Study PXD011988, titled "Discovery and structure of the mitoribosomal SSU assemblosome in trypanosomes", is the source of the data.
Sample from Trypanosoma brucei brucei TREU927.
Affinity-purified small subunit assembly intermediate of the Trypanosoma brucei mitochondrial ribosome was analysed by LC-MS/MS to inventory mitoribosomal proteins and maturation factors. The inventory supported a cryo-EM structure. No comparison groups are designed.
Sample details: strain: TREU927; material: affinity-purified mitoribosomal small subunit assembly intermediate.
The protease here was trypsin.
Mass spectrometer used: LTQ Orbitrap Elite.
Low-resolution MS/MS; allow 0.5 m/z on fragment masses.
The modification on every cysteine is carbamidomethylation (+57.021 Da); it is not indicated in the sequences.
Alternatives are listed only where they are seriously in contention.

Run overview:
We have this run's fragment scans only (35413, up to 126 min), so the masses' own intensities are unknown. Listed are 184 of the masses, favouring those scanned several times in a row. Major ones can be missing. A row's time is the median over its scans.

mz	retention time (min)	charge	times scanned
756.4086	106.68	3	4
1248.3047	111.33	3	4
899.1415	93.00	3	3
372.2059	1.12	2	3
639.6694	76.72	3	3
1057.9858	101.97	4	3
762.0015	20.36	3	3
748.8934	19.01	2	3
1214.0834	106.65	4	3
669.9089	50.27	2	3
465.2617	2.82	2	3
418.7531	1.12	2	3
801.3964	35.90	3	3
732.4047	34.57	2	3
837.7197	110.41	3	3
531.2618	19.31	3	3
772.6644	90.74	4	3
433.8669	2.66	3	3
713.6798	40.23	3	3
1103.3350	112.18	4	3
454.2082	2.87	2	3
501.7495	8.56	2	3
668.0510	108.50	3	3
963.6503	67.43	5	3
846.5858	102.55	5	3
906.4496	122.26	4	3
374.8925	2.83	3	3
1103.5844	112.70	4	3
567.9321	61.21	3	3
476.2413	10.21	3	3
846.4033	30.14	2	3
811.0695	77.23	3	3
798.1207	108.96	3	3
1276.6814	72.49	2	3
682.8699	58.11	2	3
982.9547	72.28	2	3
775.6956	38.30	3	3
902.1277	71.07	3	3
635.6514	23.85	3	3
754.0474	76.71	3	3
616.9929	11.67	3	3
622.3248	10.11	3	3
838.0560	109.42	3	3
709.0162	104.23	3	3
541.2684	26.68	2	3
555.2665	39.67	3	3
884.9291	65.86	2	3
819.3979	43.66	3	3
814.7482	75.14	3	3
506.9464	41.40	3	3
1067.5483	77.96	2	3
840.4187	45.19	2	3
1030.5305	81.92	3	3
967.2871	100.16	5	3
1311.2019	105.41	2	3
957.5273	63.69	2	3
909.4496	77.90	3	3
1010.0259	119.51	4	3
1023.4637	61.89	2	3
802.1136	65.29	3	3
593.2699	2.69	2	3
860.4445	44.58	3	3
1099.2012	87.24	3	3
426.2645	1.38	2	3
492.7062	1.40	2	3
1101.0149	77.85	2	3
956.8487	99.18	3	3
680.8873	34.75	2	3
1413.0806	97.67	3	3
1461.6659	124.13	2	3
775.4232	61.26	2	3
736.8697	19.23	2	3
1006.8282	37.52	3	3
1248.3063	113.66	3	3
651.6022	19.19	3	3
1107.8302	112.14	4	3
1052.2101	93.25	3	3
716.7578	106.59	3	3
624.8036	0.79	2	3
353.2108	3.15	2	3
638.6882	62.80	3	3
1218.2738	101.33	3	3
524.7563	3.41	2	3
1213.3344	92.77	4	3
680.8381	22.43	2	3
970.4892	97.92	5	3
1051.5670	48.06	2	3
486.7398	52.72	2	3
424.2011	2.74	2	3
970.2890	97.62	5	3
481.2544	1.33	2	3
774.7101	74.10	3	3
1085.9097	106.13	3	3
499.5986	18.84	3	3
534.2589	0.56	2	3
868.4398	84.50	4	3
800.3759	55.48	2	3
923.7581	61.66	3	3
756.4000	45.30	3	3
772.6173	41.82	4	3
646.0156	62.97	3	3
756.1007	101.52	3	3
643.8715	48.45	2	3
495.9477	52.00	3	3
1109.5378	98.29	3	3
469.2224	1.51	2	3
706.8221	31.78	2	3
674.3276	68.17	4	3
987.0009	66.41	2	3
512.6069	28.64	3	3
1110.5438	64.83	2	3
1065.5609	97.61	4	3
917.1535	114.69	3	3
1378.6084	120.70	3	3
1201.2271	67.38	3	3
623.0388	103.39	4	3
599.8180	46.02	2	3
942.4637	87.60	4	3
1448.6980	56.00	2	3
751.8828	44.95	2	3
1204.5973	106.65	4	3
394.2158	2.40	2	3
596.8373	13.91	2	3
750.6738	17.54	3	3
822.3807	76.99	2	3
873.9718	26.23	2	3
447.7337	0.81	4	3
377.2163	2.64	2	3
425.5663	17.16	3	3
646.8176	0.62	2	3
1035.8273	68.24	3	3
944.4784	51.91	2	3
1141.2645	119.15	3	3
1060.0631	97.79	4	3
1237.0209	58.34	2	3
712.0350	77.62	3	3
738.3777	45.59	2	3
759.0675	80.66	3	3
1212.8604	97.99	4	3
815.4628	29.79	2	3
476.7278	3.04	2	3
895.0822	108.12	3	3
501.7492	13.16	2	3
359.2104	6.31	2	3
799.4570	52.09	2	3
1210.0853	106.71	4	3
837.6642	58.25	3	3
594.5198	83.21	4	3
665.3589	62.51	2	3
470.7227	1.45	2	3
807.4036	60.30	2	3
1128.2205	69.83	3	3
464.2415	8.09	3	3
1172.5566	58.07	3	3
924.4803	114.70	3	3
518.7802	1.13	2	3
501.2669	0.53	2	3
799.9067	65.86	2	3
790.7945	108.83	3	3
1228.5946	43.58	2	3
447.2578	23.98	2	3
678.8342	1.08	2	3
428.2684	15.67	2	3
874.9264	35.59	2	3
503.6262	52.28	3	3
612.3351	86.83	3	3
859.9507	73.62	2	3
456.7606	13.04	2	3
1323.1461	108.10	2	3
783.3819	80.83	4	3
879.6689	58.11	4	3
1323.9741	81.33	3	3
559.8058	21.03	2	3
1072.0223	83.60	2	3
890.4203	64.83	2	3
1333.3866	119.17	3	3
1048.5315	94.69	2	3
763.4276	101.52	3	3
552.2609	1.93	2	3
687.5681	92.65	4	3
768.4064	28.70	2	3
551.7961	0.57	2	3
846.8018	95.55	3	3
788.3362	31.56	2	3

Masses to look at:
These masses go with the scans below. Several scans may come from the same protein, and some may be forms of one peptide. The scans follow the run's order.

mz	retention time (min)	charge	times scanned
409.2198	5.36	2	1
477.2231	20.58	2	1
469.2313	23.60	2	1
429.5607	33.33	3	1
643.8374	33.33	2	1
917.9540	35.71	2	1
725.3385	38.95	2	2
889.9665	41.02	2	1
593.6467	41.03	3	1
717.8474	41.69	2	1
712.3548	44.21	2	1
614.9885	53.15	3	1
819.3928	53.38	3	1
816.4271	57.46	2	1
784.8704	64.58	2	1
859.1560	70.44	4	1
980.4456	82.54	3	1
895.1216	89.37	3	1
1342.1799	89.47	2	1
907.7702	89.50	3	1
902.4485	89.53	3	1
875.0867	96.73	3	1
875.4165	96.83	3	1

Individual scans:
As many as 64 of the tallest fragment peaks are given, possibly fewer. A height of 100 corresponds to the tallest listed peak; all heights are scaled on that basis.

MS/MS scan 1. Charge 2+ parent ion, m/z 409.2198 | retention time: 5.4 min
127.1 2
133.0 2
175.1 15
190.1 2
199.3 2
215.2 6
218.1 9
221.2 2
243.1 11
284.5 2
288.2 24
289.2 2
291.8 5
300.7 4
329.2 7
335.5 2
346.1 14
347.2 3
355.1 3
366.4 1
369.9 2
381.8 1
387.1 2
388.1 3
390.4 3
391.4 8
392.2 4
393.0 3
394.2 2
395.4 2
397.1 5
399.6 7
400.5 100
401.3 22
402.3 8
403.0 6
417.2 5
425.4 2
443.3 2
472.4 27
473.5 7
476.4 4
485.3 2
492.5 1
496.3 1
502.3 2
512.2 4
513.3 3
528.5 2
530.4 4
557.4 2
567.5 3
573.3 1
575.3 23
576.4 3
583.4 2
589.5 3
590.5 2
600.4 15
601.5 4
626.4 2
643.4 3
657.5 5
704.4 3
Fragment annotation: 175.1 is y1+ | 288.2 is y2+ | 401.3 is y3+ | 472.4 is y4+ | 600.4 is y5+ | 300.7 is y5++ | 657.5 is y6+ | 218.1 is b2+ | 346.1 is b3+ | 417.2 is b4+ | 530.4 is b5+ | 643.4 is b6+ | 502.3 is a5+ | 400.5 is parent-H2O++ | 402.3 is y3+ isotope | 473.5 is y4+ isotope | 601.5 is y5+ isotope
Matches:
* CGQAIIR (prob. 0.99)
From: Mitochondrial RNA binding complex 1 subunit (27H14.10, Q585T1)

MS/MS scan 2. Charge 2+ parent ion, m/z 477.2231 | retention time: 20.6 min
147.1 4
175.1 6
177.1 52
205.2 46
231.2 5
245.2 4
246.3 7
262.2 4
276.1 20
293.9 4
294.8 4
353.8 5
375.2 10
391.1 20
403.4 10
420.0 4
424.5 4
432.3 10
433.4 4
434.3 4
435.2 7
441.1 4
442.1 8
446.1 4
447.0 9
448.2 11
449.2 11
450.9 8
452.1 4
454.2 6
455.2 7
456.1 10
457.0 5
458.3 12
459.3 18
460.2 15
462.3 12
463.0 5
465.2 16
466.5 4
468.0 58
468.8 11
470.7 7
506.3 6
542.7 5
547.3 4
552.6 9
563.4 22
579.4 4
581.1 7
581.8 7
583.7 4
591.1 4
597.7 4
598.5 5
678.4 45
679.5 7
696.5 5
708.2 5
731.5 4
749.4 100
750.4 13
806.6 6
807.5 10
Fragment annotation: 147.1 is y1+ | 246.3 is y2+ | 375.2 is y3+ | 506.3 is y4+ | 563.4 is y5+ | 678.4 is y6+ | 749.4 is y7+ | 205.2 is b2+ | 276.1 is b3+ | 391.1 is b4+ | 448.2 is b5+ | 579.4 is b6+ | 708.2 is b7+ | 807.5 is b8+ | 177.1 is a2+ | 468.0 is parent-H2O++ | 679.5 is y6+ isotope | 750.4 is y7+ isotope
Matches:
* GFADGMEVK (prob. 0.99)
From: Mitochondrial RNA binding complex 1 subunit (27H14.10, Q585T1)

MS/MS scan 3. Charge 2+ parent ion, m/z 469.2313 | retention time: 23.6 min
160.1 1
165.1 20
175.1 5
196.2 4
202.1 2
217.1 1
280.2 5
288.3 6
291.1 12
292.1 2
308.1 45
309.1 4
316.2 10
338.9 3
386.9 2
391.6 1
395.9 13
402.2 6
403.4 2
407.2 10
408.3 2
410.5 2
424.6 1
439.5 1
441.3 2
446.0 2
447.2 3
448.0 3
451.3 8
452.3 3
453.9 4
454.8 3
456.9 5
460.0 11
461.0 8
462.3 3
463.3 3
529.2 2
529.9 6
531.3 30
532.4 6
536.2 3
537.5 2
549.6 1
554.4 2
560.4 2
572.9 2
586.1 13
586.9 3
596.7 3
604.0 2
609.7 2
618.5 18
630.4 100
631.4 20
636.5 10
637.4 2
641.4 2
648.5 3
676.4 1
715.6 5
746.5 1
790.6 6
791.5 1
Fragment annotation: 175.1 is y1+ | 288.3 is y2+ | 402.2 is y3+ | 531.3 is y4+ | 630.4 is y5+ | 790.6 is y6+ | 395.9 is y6++ | 308.1 is b2+ | 407.2 is b3+ | 536.2 is b4+ | 291.1 is b2-NH3+ | 280.2 is a2+ | 403.4 is y3+ isotope | 408.3 is b3+ isotope | 532.4 is y4+ isotope | 631.4 is y5+ isotope | 791.5 is y6+ isotope
Matches:
* FCVENLR (prob. 0.99)
From: Mitochondrial RNA binding complex 1 subunit (27H14.10, Q585T1)

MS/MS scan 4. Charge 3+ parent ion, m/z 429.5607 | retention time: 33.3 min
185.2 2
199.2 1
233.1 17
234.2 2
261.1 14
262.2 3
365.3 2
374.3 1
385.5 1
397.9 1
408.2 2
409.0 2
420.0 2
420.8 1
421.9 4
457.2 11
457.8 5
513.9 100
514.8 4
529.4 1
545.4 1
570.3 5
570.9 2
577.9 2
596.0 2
Fragment annotation: 421.9 is y7++ | 457.2 is y8++ | 513.9 is y9++ | 570.3 is y10++ | 261.1 is b2+ | 233.1 is a2+
Matches:
* FLLALGDHNMR (prob. 0.99)
From: Mitochondrial RNA binding complex 1 subunit (27H14.10, Q585T1)

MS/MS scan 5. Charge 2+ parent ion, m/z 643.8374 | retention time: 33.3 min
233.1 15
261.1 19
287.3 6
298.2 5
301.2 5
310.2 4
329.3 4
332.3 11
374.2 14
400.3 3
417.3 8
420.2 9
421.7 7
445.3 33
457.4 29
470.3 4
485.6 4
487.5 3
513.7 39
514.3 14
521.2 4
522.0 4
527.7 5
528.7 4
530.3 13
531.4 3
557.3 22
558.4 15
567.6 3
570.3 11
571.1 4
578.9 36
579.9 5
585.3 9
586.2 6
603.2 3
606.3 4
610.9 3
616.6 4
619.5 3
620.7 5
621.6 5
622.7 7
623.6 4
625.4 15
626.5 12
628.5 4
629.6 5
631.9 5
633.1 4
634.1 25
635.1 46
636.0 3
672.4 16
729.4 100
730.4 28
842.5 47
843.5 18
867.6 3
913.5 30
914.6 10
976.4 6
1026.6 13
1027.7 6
Same neutral mass as scan 4, at another charge and at about the same time. The peaks in common include that scan's b2+, y8++, y9++ and y10++.
Fragment annotation: 420.2 is y3+ | 557.3 is y4+ | 672.4 is y5+ | 729.4 is y6+ | 842.5 is y7+ | 913.5 is y8+ | 457.4 is y8++ | 1026.6 is y9+ | 513.7 is y9++ | 570.3 is y10++ | 261.1 is b2+ | 374.2 is b3+ | 445.3 is b4+ | 867.6 is b8+ | 233.1 is a2+ | 417.3 is a4+ | 635.1 is parent-H2O++ | 843.5 is y7+ isotope | 914.6 is y8+ isotope | 1027.7 is y9+ isotope
Matches:
* FLLALGDHNMR (prob. 0.99)
From: Mitochondrial RNA binding complex 1 subunit (27H14.10, Q585T1)

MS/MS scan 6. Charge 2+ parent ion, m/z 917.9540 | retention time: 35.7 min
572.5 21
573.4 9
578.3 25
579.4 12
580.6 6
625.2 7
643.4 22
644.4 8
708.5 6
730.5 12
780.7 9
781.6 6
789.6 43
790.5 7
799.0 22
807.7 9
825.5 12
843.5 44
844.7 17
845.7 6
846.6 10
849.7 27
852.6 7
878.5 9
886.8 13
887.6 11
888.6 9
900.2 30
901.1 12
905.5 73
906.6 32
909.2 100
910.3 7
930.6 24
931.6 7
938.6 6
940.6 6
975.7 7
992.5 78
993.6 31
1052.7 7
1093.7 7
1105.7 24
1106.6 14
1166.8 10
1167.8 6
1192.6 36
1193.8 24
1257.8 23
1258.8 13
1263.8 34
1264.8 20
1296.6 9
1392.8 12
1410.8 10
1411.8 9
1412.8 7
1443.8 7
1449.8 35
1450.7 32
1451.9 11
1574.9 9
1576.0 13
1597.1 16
Fragment annotation: 578.3 is y4+ | 905.5 is y7+ | 992.5 is y8+ | 1105.7 is y9+ | 1192.6 is y10+ | 1263.8 is y11+ | 1392.8 is y12+ | 1449.8 is y13+ | 789.6 is y14++ | 572.5 is b6+ | 643.4 is b7+ | 730.5 is b8+ | 843.5 is b9+ | 930.6 is b10+ | 1257.8 is b13+ | 1443.8 is b14+ | 1574.9 is b15+ | 975.7 is y8-NH3+ | 625.2 is b7-H2O+ | 825.5 is b9-H2O+ | 909.2 is parent-H2O++ | 573.4 is b6+ isotope | 579.4 is y4+ isotope | 644.4 is b7+ isotope | 844.7 is b9+ isotope | 906.6 is y7+ isotope | 931.6 is b10+ isotope | 993.6 is y8+ isotope | 1106.6 is y9+ isotope | 1193.8 is y10+ isotope | 1258.8 is b13+ isotope | 1264.8 is y11+ isotope | 1450.7 is y13+ isotope
Matches:
* SGLKGEASLSPTEWMNK (prob. 0.99)
From: Mitochondrial RNA binding complex 1 subunit (27H14.10, Q585T1)

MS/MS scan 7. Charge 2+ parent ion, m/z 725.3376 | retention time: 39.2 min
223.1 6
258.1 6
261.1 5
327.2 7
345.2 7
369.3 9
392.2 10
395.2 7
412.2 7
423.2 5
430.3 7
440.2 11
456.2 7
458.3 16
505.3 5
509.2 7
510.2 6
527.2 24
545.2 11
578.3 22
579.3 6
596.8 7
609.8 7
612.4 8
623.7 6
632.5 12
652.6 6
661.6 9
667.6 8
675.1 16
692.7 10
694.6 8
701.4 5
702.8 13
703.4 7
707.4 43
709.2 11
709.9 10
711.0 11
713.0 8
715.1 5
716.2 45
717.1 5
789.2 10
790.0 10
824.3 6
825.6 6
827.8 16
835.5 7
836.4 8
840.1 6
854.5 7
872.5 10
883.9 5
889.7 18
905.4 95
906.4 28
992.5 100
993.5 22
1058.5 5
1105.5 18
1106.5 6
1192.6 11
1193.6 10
Compared with scan 6, this peptide measures about 385.23 Da lighter. The peaks in common include that scan's y4+, y7+, y8+, y9+ and y10+. Moved by the same mass: that scan's b7+ to 258.1 (b3+ here), b8+ to 345.2 (b4+ here), b9+ to 458.3 (b5+ here), b10+ to 545.2 (b6+ here), b13+ to 872.5 (b9+ here).
Fragment annotation: 261.1 is y2+ | 392.2 is y3+ | 578.3 is y4+ | 707.4 is y5+ | 905.4 is y7+ | 992.5 is y8+ | 1105.5 is y9+ | 1192.6 is y10+ | 596.8 is y10++ | 632.5 is y11++ | 258.1 is b3+ | 345.2 is b4+ | 458.3 is b5+ | 545.2 is b6+ | 872.5 is b9+ | 1058.5 is b10+ | 327.2 is b4-H2O+ | 440.2 is b5-H2O+ | 527.2 is b6-H2O+ | 854.5 is b9-H2O+ | 430.3 is a5+ | 716.2 is parent-H2O++ | 579.3 is y4+ isotope | 906.4 is y7+ isotope | 993.5 is y8+ isotope | 1106.5 is y9+ isotope | 1193.6 is y10+ isotope
Matches:
* GEASLSPTEWMNK (prob. 0.99)
From: Mitochondrial RNA binding complex 1 subunit (27H14.10, Q585T1)

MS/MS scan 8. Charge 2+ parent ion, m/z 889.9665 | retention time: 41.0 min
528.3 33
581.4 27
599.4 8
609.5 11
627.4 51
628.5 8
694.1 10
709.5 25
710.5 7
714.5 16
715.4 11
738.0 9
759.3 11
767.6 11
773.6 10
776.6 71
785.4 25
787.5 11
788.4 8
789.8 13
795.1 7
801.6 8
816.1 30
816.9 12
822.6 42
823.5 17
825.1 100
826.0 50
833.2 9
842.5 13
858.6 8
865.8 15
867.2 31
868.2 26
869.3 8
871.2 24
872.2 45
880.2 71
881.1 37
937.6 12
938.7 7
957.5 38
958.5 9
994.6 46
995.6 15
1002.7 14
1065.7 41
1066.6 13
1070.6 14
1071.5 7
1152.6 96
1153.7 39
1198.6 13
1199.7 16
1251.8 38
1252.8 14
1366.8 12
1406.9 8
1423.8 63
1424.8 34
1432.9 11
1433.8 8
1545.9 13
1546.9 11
Fragment annotation: 581.4 is y5+ | 709.5 is y6+ | 822.6 is y7+ | 937.6 is y8+ | 994.6 is y9+ | 1065.7 is y10+ | 1152.6 is y11+ | 1251.8 is y12+ | 1366.8 is y13+ | 1423.8 is y14+ | 776.6 is y15++ | 833.2 is y16++ | 528.3 is b6+ | 627.4 is b7+ | 714.5 is b8+ | 785.4 is b9+ | 842.5 is b10+ | 957.5 is b11+ | 1070.6 is b12+ | 1198.6 is b13+ | 1432.9 is b15+ | 1545.9 is b16+ | 773.6 is b16++ | 609.5 is b7-H2O+ | 599.4 is a7+ | 767.6 is b9-H2O+ or y15-H2O++ | 628.5 is b7+ isotope | 710.5 is y6+ isotope | 823.5 is y7+ isotope | 938.7 is y8+ isotope | 958.5 is b11+ isotope | 995.6 is y9+ isotope | 1066.6 is y10+ isotope | 1071.5 is b12+ isotope | 1153.7 is y11+ isotope | 1252.8 is y12+ isotope | 1424.8 is y14+ isotope | 1433.8 is b15+ isotope | 1546.9 is b16+ isotope
Matches:
* GGLKGDVSAGDIQSFISK (prob. 0.99)
From: Mitochondrial RNA binding complex 1 subunit (27H14.10, Q585T1)

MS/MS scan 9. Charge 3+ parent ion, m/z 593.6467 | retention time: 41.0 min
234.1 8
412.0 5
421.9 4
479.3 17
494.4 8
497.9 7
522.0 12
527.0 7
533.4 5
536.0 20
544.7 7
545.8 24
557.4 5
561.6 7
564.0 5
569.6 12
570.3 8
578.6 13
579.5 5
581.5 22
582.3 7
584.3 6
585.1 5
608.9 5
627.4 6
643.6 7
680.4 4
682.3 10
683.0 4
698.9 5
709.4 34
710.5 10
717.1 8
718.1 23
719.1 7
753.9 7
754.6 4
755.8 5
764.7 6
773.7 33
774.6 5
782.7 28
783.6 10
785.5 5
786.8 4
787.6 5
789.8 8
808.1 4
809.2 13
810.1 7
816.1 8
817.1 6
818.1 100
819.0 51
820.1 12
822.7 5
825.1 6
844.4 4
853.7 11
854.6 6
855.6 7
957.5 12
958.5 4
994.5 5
The same neutral mass as scan 8, at another charge and at about the same time. Shared peaks include scan 8's b7+, b9+, b11+, b16++, y5+, y6+, y7+ and y9+.
Fragment annotation: 234.1 is y2+ | 494.4 is y4+ | 581.5 is y5+ | 709.4 is y6+ | 822.7 is y7+ | 994.5 is y9+ | 497.9 is y9++ | 533.4 is y10++ | 627.4 is b7+ | 785.5 is b9+ | 421.9 is b10++ | 957.5 is b11+ | 479.3 is b11++ | 536.0 is b12++ | 643.6 is b14++ | 717.1 is b15++ | 773.7 is b16++ | 582.3 is y5+ isotope | 710.5 is y6+ isotope | 958.5 is b11+ isotope
Matches:
* GGLKGDVSAGDIQSFISK (prob. 0.99)
From: Mitochondrial RNA binding complex 1 subunit (27H14.10, Q585T1)

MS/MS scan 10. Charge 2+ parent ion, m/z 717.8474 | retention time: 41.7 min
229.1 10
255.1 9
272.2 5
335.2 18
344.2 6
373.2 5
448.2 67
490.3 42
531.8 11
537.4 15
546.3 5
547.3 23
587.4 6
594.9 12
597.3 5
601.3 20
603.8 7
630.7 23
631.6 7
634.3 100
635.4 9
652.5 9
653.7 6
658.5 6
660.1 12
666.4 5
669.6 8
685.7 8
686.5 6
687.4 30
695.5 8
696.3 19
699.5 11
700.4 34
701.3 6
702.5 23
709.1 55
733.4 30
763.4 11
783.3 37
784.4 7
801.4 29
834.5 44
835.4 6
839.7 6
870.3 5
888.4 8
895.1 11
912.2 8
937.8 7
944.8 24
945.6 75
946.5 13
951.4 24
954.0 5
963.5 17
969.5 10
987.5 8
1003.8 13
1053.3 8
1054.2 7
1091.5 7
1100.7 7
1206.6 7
Fragment annotation: 335.2 is y2+ | 448.2 is y3+ | 547.3 is y4+ | 634.3 is y5+ | 733.4 is y6+ | 834.5 is y7+ | 963.5 is y8+ | 1091.5 is y9+ | 546.3 is y9++ | 1206.6 is y10+ | 603.8 is y10++ | 229.1 is b2+ | 344.2 is b3+ | 601.3 is b5+ | 801.4 is b7+ | 888.4 is b8+ | 987.5 is b9+ | 1100.7 is b10+ | 537.4 is y9-H2O++ | 594.9 is y10-H2O++ | 783.3 is b7-H2O+ | 870.3 is b8-H2O+ | 969.5 is b9-H2O+ | 709.1 is parent-H2O++ | 635.4 is y5+ isotope | 835.4 is y7+ isotope
Matches:
* DLDQETVSVLCR (prob. 0.99)
From: Mitochondrial RNA binding complex 1 subunit (27H14.10, Q585T1)

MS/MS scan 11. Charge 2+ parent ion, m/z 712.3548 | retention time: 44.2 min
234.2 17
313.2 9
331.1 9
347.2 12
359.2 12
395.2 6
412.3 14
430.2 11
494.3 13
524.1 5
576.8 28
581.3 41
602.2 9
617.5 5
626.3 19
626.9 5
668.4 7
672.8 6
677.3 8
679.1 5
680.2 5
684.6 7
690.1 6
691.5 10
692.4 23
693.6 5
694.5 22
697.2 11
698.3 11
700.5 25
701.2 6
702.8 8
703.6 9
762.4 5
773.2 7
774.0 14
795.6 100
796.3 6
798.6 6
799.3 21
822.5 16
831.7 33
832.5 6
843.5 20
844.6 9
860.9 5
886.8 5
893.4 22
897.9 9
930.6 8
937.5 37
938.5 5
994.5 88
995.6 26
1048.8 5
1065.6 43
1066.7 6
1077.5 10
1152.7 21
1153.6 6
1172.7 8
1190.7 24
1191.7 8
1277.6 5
Against scan 9, this peptide measures about 355.22 Da lighter. Shared peaks include that scan's y2+, y4+, y5+, y7+ and y9+. Shifted by that mass: that scan's b9+ to 430.2 (b5+ here), b11+ to 602.2 (b7+ here).
Fragment annotation: 234.2 is y2+ | 347.2 is y3+ | 494.3 is y4+ | 581.3 is y5+ | 822.5 is y7+ | 937.5 is y8+ | 994.5 is y9+ | 1065.6 is y10+ | 1152.7 is y11+ | 576.8 is y11++ | 626.3 is y12++ | 359.2 is b4+ | 430.2 is b5+ | 602.2 is b7+ | 843.5 is b9+ | 930.6 is b10+ | 1077.5 is b11+ | 1190.7 is b12+ | 1277.6 is b13+ | 691.5 is y6-H2O+ | 692.4 is y6-NH3+ | 617.5 is y12-H2O++ | 1172.7 is b12-H2O+ | 331.1 is a4+ | 703.6 is parent-H2O++ | 693.6 is y6-NH3+ isotope | 844.6 is b9+ isotope | 938.5 is y8+ isotope | 995.6 is y9+ isotope | 1066.7 is y10+ isotope | 1153.6 is y11+ isotope | 1191.7 is b12+ isotope
Matches:
* GDVSAGDIQSFISK (prob. 0.99)
From: Mitochondrial RNA binding complex 1 subunit (27H14.10, Q585T1)

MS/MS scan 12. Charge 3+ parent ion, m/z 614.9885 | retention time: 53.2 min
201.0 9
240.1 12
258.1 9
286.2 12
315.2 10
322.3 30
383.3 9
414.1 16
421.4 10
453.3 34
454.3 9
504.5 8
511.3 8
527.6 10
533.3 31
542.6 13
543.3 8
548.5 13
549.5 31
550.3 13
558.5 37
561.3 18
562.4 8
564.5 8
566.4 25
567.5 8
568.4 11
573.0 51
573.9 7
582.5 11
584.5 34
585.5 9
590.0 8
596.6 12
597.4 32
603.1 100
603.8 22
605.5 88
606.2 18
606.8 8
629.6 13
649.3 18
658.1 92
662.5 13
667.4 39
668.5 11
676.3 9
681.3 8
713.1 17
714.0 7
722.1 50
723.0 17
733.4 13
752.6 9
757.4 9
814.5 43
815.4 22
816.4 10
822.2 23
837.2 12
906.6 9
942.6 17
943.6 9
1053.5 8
Fragment annotation: 322.3 is y2+ | 421.4 is y3+ | 549.5 is y4+ | 662.5 is y5+ | 504.5 is y8++ | 573.0 is y9++ | 629.6 is y10++ | 658.1 is y11++ | 722.1 is y12++ | 822.2 is y14++ | 548.5 is y14+++ | 201.0 is b2+ | 383.3 is b4-H2O+ | 511.3 is b5-H2O+ | 681.3 is b7-H2O+ | 582.5 is b11-H2O++ | 752.6 is b14-H2O++ | 550.3 is y4+ isotope
Matches:
* EAAEQGIHFPTLQVFR (prob. 0.99)
From: Mitochondrial RNA binding complex 1 subunit (27H14.10, Q585T1)

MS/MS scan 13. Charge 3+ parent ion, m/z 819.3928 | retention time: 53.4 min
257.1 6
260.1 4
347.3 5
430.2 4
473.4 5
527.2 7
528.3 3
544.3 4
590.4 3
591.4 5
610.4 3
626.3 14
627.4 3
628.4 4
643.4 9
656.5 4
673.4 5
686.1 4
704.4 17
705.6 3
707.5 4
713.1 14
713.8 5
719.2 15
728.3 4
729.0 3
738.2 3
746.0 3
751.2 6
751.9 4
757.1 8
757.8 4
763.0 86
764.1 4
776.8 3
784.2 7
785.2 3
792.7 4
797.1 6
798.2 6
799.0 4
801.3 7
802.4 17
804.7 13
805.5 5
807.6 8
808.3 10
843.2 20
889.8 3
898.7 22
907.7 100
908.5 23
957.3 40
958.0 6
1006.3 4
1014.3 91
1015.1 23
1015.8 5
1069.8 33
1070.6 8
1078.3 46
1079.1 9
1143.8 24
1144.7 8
Fragment annotation: 628.4 is y10++ | 728.3 is y12++ | 792.7 is y13++ | 843.2 is y14++ | 907.7 is y15++ | 957.3 is y16++ | 1014.3 is y17++ | 1078.3 is y18++ | 1143.8 is y19++ | 763.0 is y19+++ | 430.2 is b4+ | 544.3 is b5+ | 643.4 is b6+ | 898.7 is y15-H2O++ | 527.2 is b5-NH3+ | 626.3 is b6-NH3+ | 528.3 is b5-NH3+ isotope | 627.4 is b6-NH3+ isotope
Matches:
* GLMQNVETQSLDEQVEHELEK (prob. 0.99)
From: Mitochondrial RNA binding complex 1 subunit (27H14.10, Q585T1)

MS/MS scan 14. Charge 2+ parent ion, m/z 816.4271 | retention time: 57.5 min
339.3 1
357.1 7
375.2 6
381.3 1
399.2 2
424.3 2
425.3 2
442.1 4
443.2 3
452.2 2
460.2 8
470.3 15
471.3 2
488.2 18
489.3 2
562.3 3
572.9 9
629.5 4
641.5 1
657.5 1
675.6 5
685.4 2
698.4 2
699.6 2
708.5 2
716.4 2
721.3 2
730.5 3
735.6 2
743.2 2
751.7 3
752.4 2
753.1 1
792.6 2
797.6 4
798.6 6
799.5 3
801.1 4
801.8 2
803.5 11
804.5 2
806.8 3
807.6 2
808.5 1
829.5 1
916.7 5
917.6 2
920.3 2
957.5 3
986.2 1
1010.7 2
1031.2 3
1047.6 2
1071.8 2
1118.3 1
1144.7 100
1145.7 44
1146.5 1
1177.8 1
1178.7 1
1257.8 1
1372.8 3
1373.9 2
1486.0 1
Fragment annotation: 562.3 is y5+ | 675.6 is y6+ | 803.5 is y7+ | 916.7 is y8+ | 1047.6 is y9+ | 1144.7 is y10+ | 572.9 is y10++ | 629.5 is y11++ | 730.5 is y13++ | 375.2 is b4+ | 488.2 is b5+ | 716.4 is b7+ | 957.5 is b9+ | 357.1 is b4-H2O+ | 470.3 is b5-H2O+ | 460.2 is a5+ | 471.3 is b5-H2O+ isotope | 489.3 is b5+ isotope | 804.5 is y7+ isotope | 917.6 is y8+ isotope | 1145.7 is y10+ isotope
Matches:
* TASDIPMIQLCAALK (prob. 0.99)
From: Mitochondrial RNA binding complex 1 subunit (27H14.10, Q585T1)

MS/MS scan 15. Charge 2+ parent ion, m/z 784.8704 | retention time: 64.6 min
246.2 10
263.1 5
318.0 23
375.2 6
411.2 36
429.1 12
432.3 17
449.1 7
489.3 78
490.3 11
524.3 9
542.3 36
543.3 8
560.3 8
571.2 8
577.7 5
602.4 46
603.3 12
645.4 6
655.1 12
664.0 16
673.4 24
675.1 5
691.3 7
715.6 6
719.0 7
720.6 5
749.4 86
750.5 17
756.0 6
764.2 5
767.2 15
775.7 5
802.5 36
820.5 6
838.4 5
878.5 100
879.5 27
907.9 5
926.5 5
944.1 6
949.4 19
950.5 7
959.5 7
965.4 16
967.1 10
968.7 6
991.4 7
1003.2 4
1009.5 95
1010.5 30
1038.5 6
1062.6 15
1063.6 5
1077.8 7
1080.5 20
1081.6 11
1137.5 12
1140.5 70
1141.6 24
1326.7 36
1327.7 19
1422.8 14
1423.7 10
Fragment annotation: 246.2 is y2+ | 375.2 is y3+ | 432.3 is y4+ | 489.3 is y5+ | 602.4 is y6+ | 749.4 is y7+ | 878.5 is y8+ | 1009.5 is y9+ | 1140.5 is y10+ | 1326.7 is y12+ | 664.0 is y12++ | 720.6 is y13++ | 429.1 is b4+ | 560.3 is b5+ | 691.3 is b6+ | 820.5 is b7+ | 1080.5 is b9+ | 1137.5 is b10+ | 411.2 is b4-H2O+ | 542.3 is b5-H2O+ | 673.4 is b6-H2O+ | 949.4 is b8-H2O+ | 1062.6 is b9-H2O+ | 1422.8 is b13+ or y13-NH3+ | 490.3 is y5+ isotope | 543.3 is b5-H2O+ isotope | 603.3 is y6+ isotope | 750.5 is y7+ isotope | 879.5 is y8+ isotope | 950.5 is b8-H2O+ isotope | 1010.5 is y9+ isotope | 1063.6 is b9-H2O+ isotope | 1081.6 is b9+ isotope | 1141.6 is y10+ isotope | 1327.7 is y12+ isotope
Matches:
* EIGEMMEFLGGEVK (prob. 0.99)
From: Mitochondrial RNA binding complex 1 subunit (27H14.10, Q585T1)

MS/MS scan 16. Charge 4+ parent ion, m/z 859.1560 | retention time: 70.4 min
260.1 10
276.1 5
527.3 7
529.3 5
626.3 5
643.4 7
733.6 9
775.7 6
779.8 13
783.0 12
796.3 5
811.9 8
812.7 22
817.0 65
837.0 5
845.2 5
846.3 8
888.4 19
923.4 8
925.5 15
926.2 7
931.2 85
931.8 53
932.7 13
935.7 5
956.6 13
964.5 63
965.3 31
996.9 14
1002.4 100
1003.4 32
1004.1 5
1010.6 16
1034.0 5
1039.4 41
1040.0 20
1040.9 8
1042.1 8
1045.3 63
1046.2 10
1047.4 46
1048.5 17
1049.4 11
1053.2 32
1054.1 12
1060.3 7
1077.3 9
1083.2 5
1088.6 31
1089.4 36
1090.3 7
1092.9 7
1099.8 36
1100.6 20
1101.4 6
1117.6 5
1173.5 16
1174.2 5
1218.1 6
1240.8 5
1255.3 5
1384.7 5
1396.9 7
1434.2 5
Fragment annotation: 817.0 is y13++ | 783.0 is y19+++ | 811.9 is y20+++ | 888.4 is y22+++ | 964.5 is y24+++ | 1002.4 is y25+++ | 1045.3 is y26+++ | 643.4 is b6+ | 1088.6 is b10+ | 837.0 is b15++ | 527.3 is b5-NH3+ | 626.3 is b6-NH3+ | 931.2 is y15++ or y23+++ | 1173.5 is y19++ or a11+
Matches:
* GLMQNVETQSLDEQVEHELEKEDMDAFLR (prob. 0.90)
From: Mitochondrial RNA binding complex 1 subunit (27H14.10, Q585T1)

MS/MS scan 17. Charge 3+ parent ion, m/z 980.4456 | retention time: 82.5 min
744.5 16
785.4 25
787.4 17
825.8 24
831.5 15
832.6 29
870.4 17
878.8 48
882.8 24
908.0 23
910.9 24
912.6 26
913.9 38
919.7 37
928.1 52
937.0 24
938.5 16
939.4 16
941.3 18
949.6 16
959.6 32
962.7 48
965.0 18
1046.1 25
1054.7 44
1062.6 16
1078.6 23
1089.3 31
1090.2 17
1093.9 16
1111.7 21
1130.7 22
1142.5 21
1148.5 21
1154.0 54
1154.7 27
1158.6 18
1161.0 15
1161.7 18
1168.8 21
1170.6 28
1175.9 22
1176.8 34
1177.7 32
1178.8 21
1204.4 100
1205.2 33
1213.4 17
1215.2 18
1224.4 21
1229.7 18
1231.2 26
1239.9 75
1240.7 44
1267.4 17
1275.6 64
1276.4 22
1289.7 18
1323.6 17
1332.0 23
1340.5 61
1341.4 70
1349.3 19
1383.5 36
Fragment annotation: 912.6 is y7+ | 1142.5 is y9+ | 1229.7 is y10+ | 832.6 is y14++ | 1154.0 is y19++ | 1204.4 is y20++ | 1239.9 is y21++ | 1275.6 is y22++ | 1340.5 is y23++ | 785.4 is b7+ | 1148.5 is b10+ | 1383.5 is b24++
Matches:
* CVMAATESLYQLGYTSTEFYEQVAR + a sodium ion in place of a proton (+21.982 Da) (site open) (prob. 0.40)
From: Mitochondrial RNA binding complex 1 subunit (27H14.10, Q585T1), if the peptide is right

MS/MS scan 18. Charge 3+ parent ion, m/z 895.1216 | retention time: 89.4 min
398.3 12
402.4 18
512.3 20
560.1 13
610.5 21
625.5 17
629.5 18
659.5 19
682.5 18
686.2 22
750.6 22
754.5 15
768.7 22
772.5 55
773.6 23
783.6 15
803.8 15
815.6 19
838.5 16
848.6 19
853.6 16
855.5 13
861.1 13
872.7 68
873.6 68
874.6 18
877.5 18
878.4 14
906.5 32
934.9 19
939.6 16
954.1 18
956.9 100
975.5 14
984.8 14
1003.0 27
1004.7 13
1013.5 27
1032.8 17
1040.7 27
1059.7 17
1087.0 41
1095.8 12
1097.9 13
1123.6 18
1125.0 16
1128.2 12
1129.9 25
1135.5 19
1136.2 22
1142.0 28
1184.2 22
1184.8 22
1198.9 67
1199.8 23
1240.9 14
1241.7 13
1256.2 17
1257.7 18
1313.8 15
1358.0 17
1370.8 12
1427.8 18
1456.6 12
Fragment annotation: 402.4 is y3+ | 629.5 is y5+ | 815.6 is y6+ | 872.7 is y7+ | 1129.9 is y9+ | 1257.7 is y10+ | 1370.8 is y11+ | 686.2 is y11++ | 750.6 is y12++ | 956.9 is y16++ | 1013.5 is y17++ | 1087.0 is y18++ | 398.3 is b4+ | 512.3 is b5+ | 659.5 is b6+ | 772.5 is b7+ | 873.6 is b8+ | 1184.8 is b11+ | 1313.8 is b12+ | 1142.0 is b20++ | 754.5 is b7-H2O+ | 855.5 is b8-H2O+ or y7-NH3+ | 773.6 is b7+ isotope | 874.6 is b8+ isotope
Matches:
* NDPANFITPLTEIQQEGWNIINR (prob. 0.99)
From: Mitochondrial RNA binding complex 1 subunit (27H14.10, Q585T1)

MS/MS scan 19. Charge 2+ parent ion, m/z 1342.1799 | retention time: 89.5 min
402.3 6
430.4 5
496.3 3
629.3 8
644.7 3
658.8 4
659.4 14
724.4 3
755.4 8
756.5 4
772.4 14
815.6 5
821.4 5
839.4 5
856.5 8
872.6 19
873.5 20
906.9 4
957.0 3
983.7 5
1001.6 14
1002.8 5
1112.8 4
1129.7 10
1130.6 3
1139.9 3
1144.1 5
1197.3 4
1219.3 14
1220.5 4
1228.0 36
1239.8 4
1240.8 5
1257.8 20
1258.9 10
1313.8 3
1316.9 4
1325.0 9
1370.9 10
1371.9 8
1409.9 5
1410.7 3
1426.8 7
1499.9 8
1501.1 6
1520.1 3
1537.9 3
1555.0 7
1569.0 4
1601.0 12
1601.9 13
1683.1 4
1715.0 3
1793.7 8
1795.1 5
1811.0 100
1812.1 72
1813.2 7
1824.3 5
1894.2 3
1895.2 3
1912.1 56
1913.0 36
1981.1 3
Same neutral mass as scan 18, in a different charge state and at about the same time. The peaks in common include that scan's b12+, y3+, y5+, y6+, y7+, y9+, y10+ and y11+.
Fragment annotation: 402.3 is y3+ | 629.3 is y5+ | 815.6 is y6+ | 872.6 is y7+ | 1001.6 is y8+ | 1129.7 is y9+ | 1257.8 is y10+ | 1370.9 is y11+ | 1499.9 is y12+ | 1601.0 is y13+ | 1811.0 is y15+ | 1912.1 is y16+ | 1228.0 is y21++ | 659.4 is b6+ | 772.4 is b7+ | 873.5 is b8+ | 1313.8 is b12+ | 1426.8 is b13+ | 1555.0 is b14+ | 983.7 is y8-H2O+ | 1112.8 is y9-NH3+ | 1239.8 is y10-H2O+ | 1240.8 is y10-NH3+ | 1894.2 is y16-H2O+ | 755.4 is b7-NH3+ | 856.5 is b8-NH3+ | 1409.9 is b13-NH3+ | 1537.9 is b14-NH3+ | 1795.1 is b16-NH3+ | 756.5 is b7-NH3+ isotope | 1002.8 is y8+ isotope | 1130.6 is y9+ isotope | 1258.9 is y10+ isotope | 1371.9 is y11+ isotope | 1410.7 is b13-NH3+ isotope | 1501.1 is y12+ isotope | 1601.9 is y13+ isotope | 1895.2 is y16-H2O+ isotope | 1913.0 is y16+ isotope
Matches:
* NDPANFITPLTEIQQEGWNIINR (prob. 0.99)
From: Mitochondrial RNA binding complex 1 subunit (27H14.10, Q585T1)

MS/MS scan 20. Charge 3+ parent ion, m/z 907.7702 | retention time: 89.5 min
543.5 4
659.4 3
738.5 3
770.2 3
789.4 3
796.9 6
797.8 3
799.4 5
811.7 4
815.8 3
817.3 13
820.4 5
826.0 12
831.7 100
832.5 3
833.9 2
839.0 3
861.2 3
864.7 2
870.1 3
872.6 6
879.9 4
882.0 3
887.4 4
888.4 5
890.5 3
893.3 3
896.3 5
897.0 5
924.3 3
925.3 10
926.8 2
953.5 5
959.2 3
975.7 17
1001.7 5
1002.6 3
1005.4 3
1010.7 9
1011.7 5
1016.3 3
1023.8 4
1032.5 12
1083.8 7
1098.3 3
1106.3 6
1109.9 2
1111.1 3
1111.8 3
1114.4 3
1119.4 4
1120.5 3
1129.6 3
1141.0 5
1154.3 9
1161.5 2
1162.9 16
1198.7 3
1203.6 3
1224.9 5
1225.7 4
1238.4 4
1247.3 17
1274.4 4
Fragment annotation: 872.6 is y7+ | 1001.7 is y8+ | 1129.6 is y9+ | 925.3 is y15++ | 975.7 is y16++ | 1162.9 is y19++ | 659.4 is b6+ | 1083.8 is b10+ | 1002.6 is y8+ isotope
Matches:
* NDPANFITPLTEIQQEGWNIINR + a calcium ion in place of two protons (+37.947 Da) (site open) (prob. 0.40)
From: Mitochondrial RNA binding complex 1 subunit (27H14.10, Q585T1), if the peptide is right

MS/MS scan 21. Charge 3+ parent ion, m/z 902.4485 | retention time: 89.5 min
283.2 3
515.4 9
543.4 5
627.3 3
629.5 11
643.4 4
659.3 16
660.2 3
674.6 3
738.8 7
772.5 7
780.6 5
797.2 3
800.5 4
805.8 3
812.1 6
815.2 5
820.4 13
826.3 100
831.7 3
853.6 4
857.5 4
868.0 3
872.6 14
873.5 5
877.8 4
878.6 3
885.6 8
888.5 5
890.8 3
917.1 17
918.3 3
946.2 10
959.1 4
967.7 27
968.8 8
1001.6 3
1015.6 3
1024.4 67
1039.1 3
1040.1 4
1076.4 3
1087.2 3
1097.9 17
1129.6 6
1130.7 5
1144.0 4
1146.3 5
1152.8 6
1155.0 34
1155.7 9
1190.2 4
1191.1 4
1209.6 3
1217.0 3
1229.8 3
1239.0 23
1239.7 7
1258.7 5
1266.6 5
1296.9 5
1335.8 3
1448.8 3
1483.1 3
Against scan 19, this peptide measures about 21.98 Da heavier. The peaks in common include scan 19's b6+, b7+, y5+, y7+, y8+ and y9+. Shifted by that mass, divided by the ion's charge: that scan's b12+ to 1335.8, b13+ to 1448.8, y21++ to 1239.0.
Fragment annotation: 515.4 is y4+ | 629.5 is y5+ | 872.6 is y7+ | 1001.6 is y8+ | 1129.6 is y9+ | 812.1 is y13++ | 917.1 is y15++ | 967.7 is y16++ | 1024.4 is y17++ | 1097.9 is y18++ | 1155.0 is y19++ | 1190.2 is y20++ | 1239.0 is y21++ | 659.3 is b6+ | 772.5 is b7+ | 1335.8 is b12+ | 1448.8 is b13+ | 946.2 is b17++ | 1039.1 is b18++ | 1152.8 is b20++ | 1239.7 is y10-H2O+ | 1087.2 is b19-H2O++ | 660.2 is b6+ isotope | 1130.7 is y9+ isotope
Matches:
* NDPANFITPLTEIQQEGWNIINR, carrying a sodium ion in place of a proton (+21.982 Da) at an undetermined site (prob. 0.90)
From: Mitochondrial RNA binding complex 1 subunit (27H14.10, Q585T1)

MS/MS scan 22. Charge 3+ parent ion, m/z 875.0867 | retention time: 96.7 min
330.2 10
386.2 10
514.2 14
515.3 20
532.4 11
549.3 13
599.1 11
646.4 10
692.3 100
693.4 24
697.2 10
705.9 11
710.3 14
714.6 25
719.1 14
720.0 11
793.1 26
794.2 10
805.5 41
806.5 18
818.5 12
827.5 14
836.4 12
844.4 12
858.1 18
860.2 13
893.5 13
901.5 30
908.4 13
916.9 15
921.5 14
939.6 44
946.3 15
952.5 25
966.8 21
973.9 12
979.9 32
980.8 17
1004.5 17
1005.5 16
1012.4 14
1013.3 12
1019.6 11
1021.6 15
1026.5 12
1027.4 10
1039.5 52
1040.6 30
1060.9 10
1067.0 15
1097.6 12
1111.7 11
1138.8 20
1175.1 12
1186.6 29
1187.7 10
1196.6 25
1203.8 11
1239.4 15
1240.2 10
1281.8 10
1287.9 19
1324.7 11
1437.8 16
Fragment annotation: 532.4 is y4+ | 692.3 is y5+ | 805.5 is y6+ | 952.5 is y7+ | 1039.5 is y8+ | 1186.6 is y9+ | 714.6 is y11++ | 1138.8 is y19++ | 939.6 is b8+ | 1026.5 is b9+ | 1097.6 is b10+ | 1196.6 is b11+ | 599.1 is b11++ | 1324.7 is b12+ | 1437.8 is b13+ | 793.1 is b14++ | 836.4 is b15++ | 966.8 is b17++ | 1239.4 is b21++ | 515.3 is y4-NH3+ | 330.2 is b3-H2O+ | 921.5 is b8-H2O+ | 827.5 is b15-H2O++ | 1021.6 is y8-H2O+ or y17-H2O++ | 693.4 is y5+ isotope | 806.5 is y6+ isotope | 1027.4 is b9+ isotope | 1040.6 is y8+ isotope | 1187.7 is y9+ isotope
Matches:
* FAEESDLFSAVQLFSFICQQEK (prob. 0.99)
From: Mitochondrial RNA binding complex 1 subunit (27H14.10, Q585T1)

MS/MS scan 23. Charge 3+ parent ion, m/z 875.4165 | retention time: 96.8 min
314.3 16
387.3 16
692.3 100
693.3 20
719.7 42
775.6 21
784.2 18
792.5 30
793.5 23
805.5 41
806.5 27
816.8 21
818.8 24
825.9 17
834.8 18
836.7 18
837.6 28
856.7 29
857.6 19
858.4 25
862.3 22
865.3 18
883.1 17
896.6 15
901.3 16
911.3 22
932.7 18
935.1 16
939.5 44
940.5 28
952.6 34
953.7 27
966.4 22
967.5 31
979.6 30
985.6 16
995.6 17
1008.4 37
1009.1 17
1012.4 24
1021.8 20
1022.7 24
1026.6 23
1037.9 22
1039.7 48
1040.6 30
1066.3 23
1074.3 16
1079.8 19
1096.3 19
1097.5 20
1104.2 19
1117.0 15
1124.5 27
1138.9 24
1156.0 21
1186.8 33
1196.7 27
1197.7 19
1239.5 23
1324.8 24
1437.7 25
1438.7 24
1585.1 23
Fragment annotation: 692.3 is y5+ | 805.5 is y6+ | 952.6 is y7+ | 1039.7 is y8+ | 1186.8 is y9+ | 1074.3 is y18++ | 1138.9 is y19++ | 792.5 is b7+ | 939.5 is b8+ | 1026.6 is b9+ | 1097.5 is b10+ | 1196.7 is b11+ | 1324.8 is b12+ | 1437.7 is b13+ | 719.7 is b13++ | 1585.1 is b14+ | 836.7 is b15++ | 387.3 is y3-NH3+ | 784.2 is b14-H2O++ | 901.3 is b16-H2O++ | 693.3 is y5+ isotope | 806.5 is y6+ isotope | 940.5 is b8+ isotope | 953.7 is y7+ isotope | 1040.6 is y8+ isotope | 1197.7 is b11+ isotope | 1438.7 is b13+ isotope
Matches:
* FAEESDLFSAVQLFSFICQQEK at M+1 (prob. 0.95)
From: Mitochondrial RNA binding complex 1 subunit (27H14.10, Q585T1)

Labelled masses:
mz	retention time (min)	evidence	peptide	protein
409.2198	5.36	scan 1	CGQAIIR	27H14.10
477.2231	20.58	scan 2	GFADGMEVK	27H14.10
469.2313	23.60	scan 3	FCVENLR	27H14.10
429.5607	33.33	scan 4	FLLALGDHNMR	27H14.10
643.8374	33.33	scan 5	FLLALGDHNMR	27H14.10
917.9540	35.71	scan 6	SGLKGEASLSPTEWMNK	27H14.10
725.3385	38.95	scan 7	GEASLSPTEWMNK	27H14.10
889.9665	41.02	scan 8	GGLKGDVSAGDIQSFISK	27H14.10
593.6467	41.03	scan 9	GGLKGDVSAGDIQSFISK	27H14.10
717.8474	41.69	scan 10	DLDQETVSVLCR	27H14.10
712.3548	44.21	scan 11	GDVSAGDIQSFISK	27H14.10
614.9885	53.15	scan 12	EAAEQGIHFPTLQVFR	27H14.10
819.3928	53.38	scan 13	GLMQNVETQSLDEQVEHELEK	27H14.10
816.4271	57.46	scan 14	TASDIPMIQLCAALK	27H14.10
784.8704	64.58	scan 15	EIGEMMEFLGGEVK	27H14.10
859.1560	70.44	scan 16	GLMQNVETQSLDEQVEHELEKEDMDAFLR	27H14.10
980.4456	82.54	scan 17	CVMAATESLYQLGYTSTEFYEQVAR and a sodium ion in place of a proton (+21.982 Da), position not fixed by the fragments (only a guess)	27H14.10, if the peptide is right
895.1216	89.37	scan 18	NDPANFITPLTEIQQEGWNIINR	27H14.10
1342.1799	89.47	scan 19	NDPANFITPLTEIQQEGWNIINR	27H14.10
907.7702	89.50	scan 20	NDPANFITPLTEIQQEGWNIINR with a calcium ion in place of two protons (+37.947 Da); the site is not settled (only a guess)	27H14.10, if the peptide is right
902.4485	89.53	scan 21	NDPANFITPLTEIQQEGWNIINR plus a sodium ion in place of a proton (+21.982 Da), site not determined	27H14.10
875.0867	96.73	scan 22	FAEESDLFSAVQLFSFICQQEK	27H14.10
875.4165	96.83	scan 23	FAEESDLFSAVQLFSFICQQEK at M+1	27H14.10

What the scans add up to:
- Scans 1, 2, 3, 4, 5, 6, 7, 8, 9, 10, 11, 12, 13, 14, 15, 16, 18, 19, 21, 22 and 23: 16 peptides of Mitochondrial RNA binding complex 1 subunit (27H14.10, Q585T1). These scans cover residues 222-243, 263-274, 290-303, 313-330, 391-424, 439-453, 458-493, 495-503 and 575-614 of its 872 residues. Scans 17 and 20 may belong here too.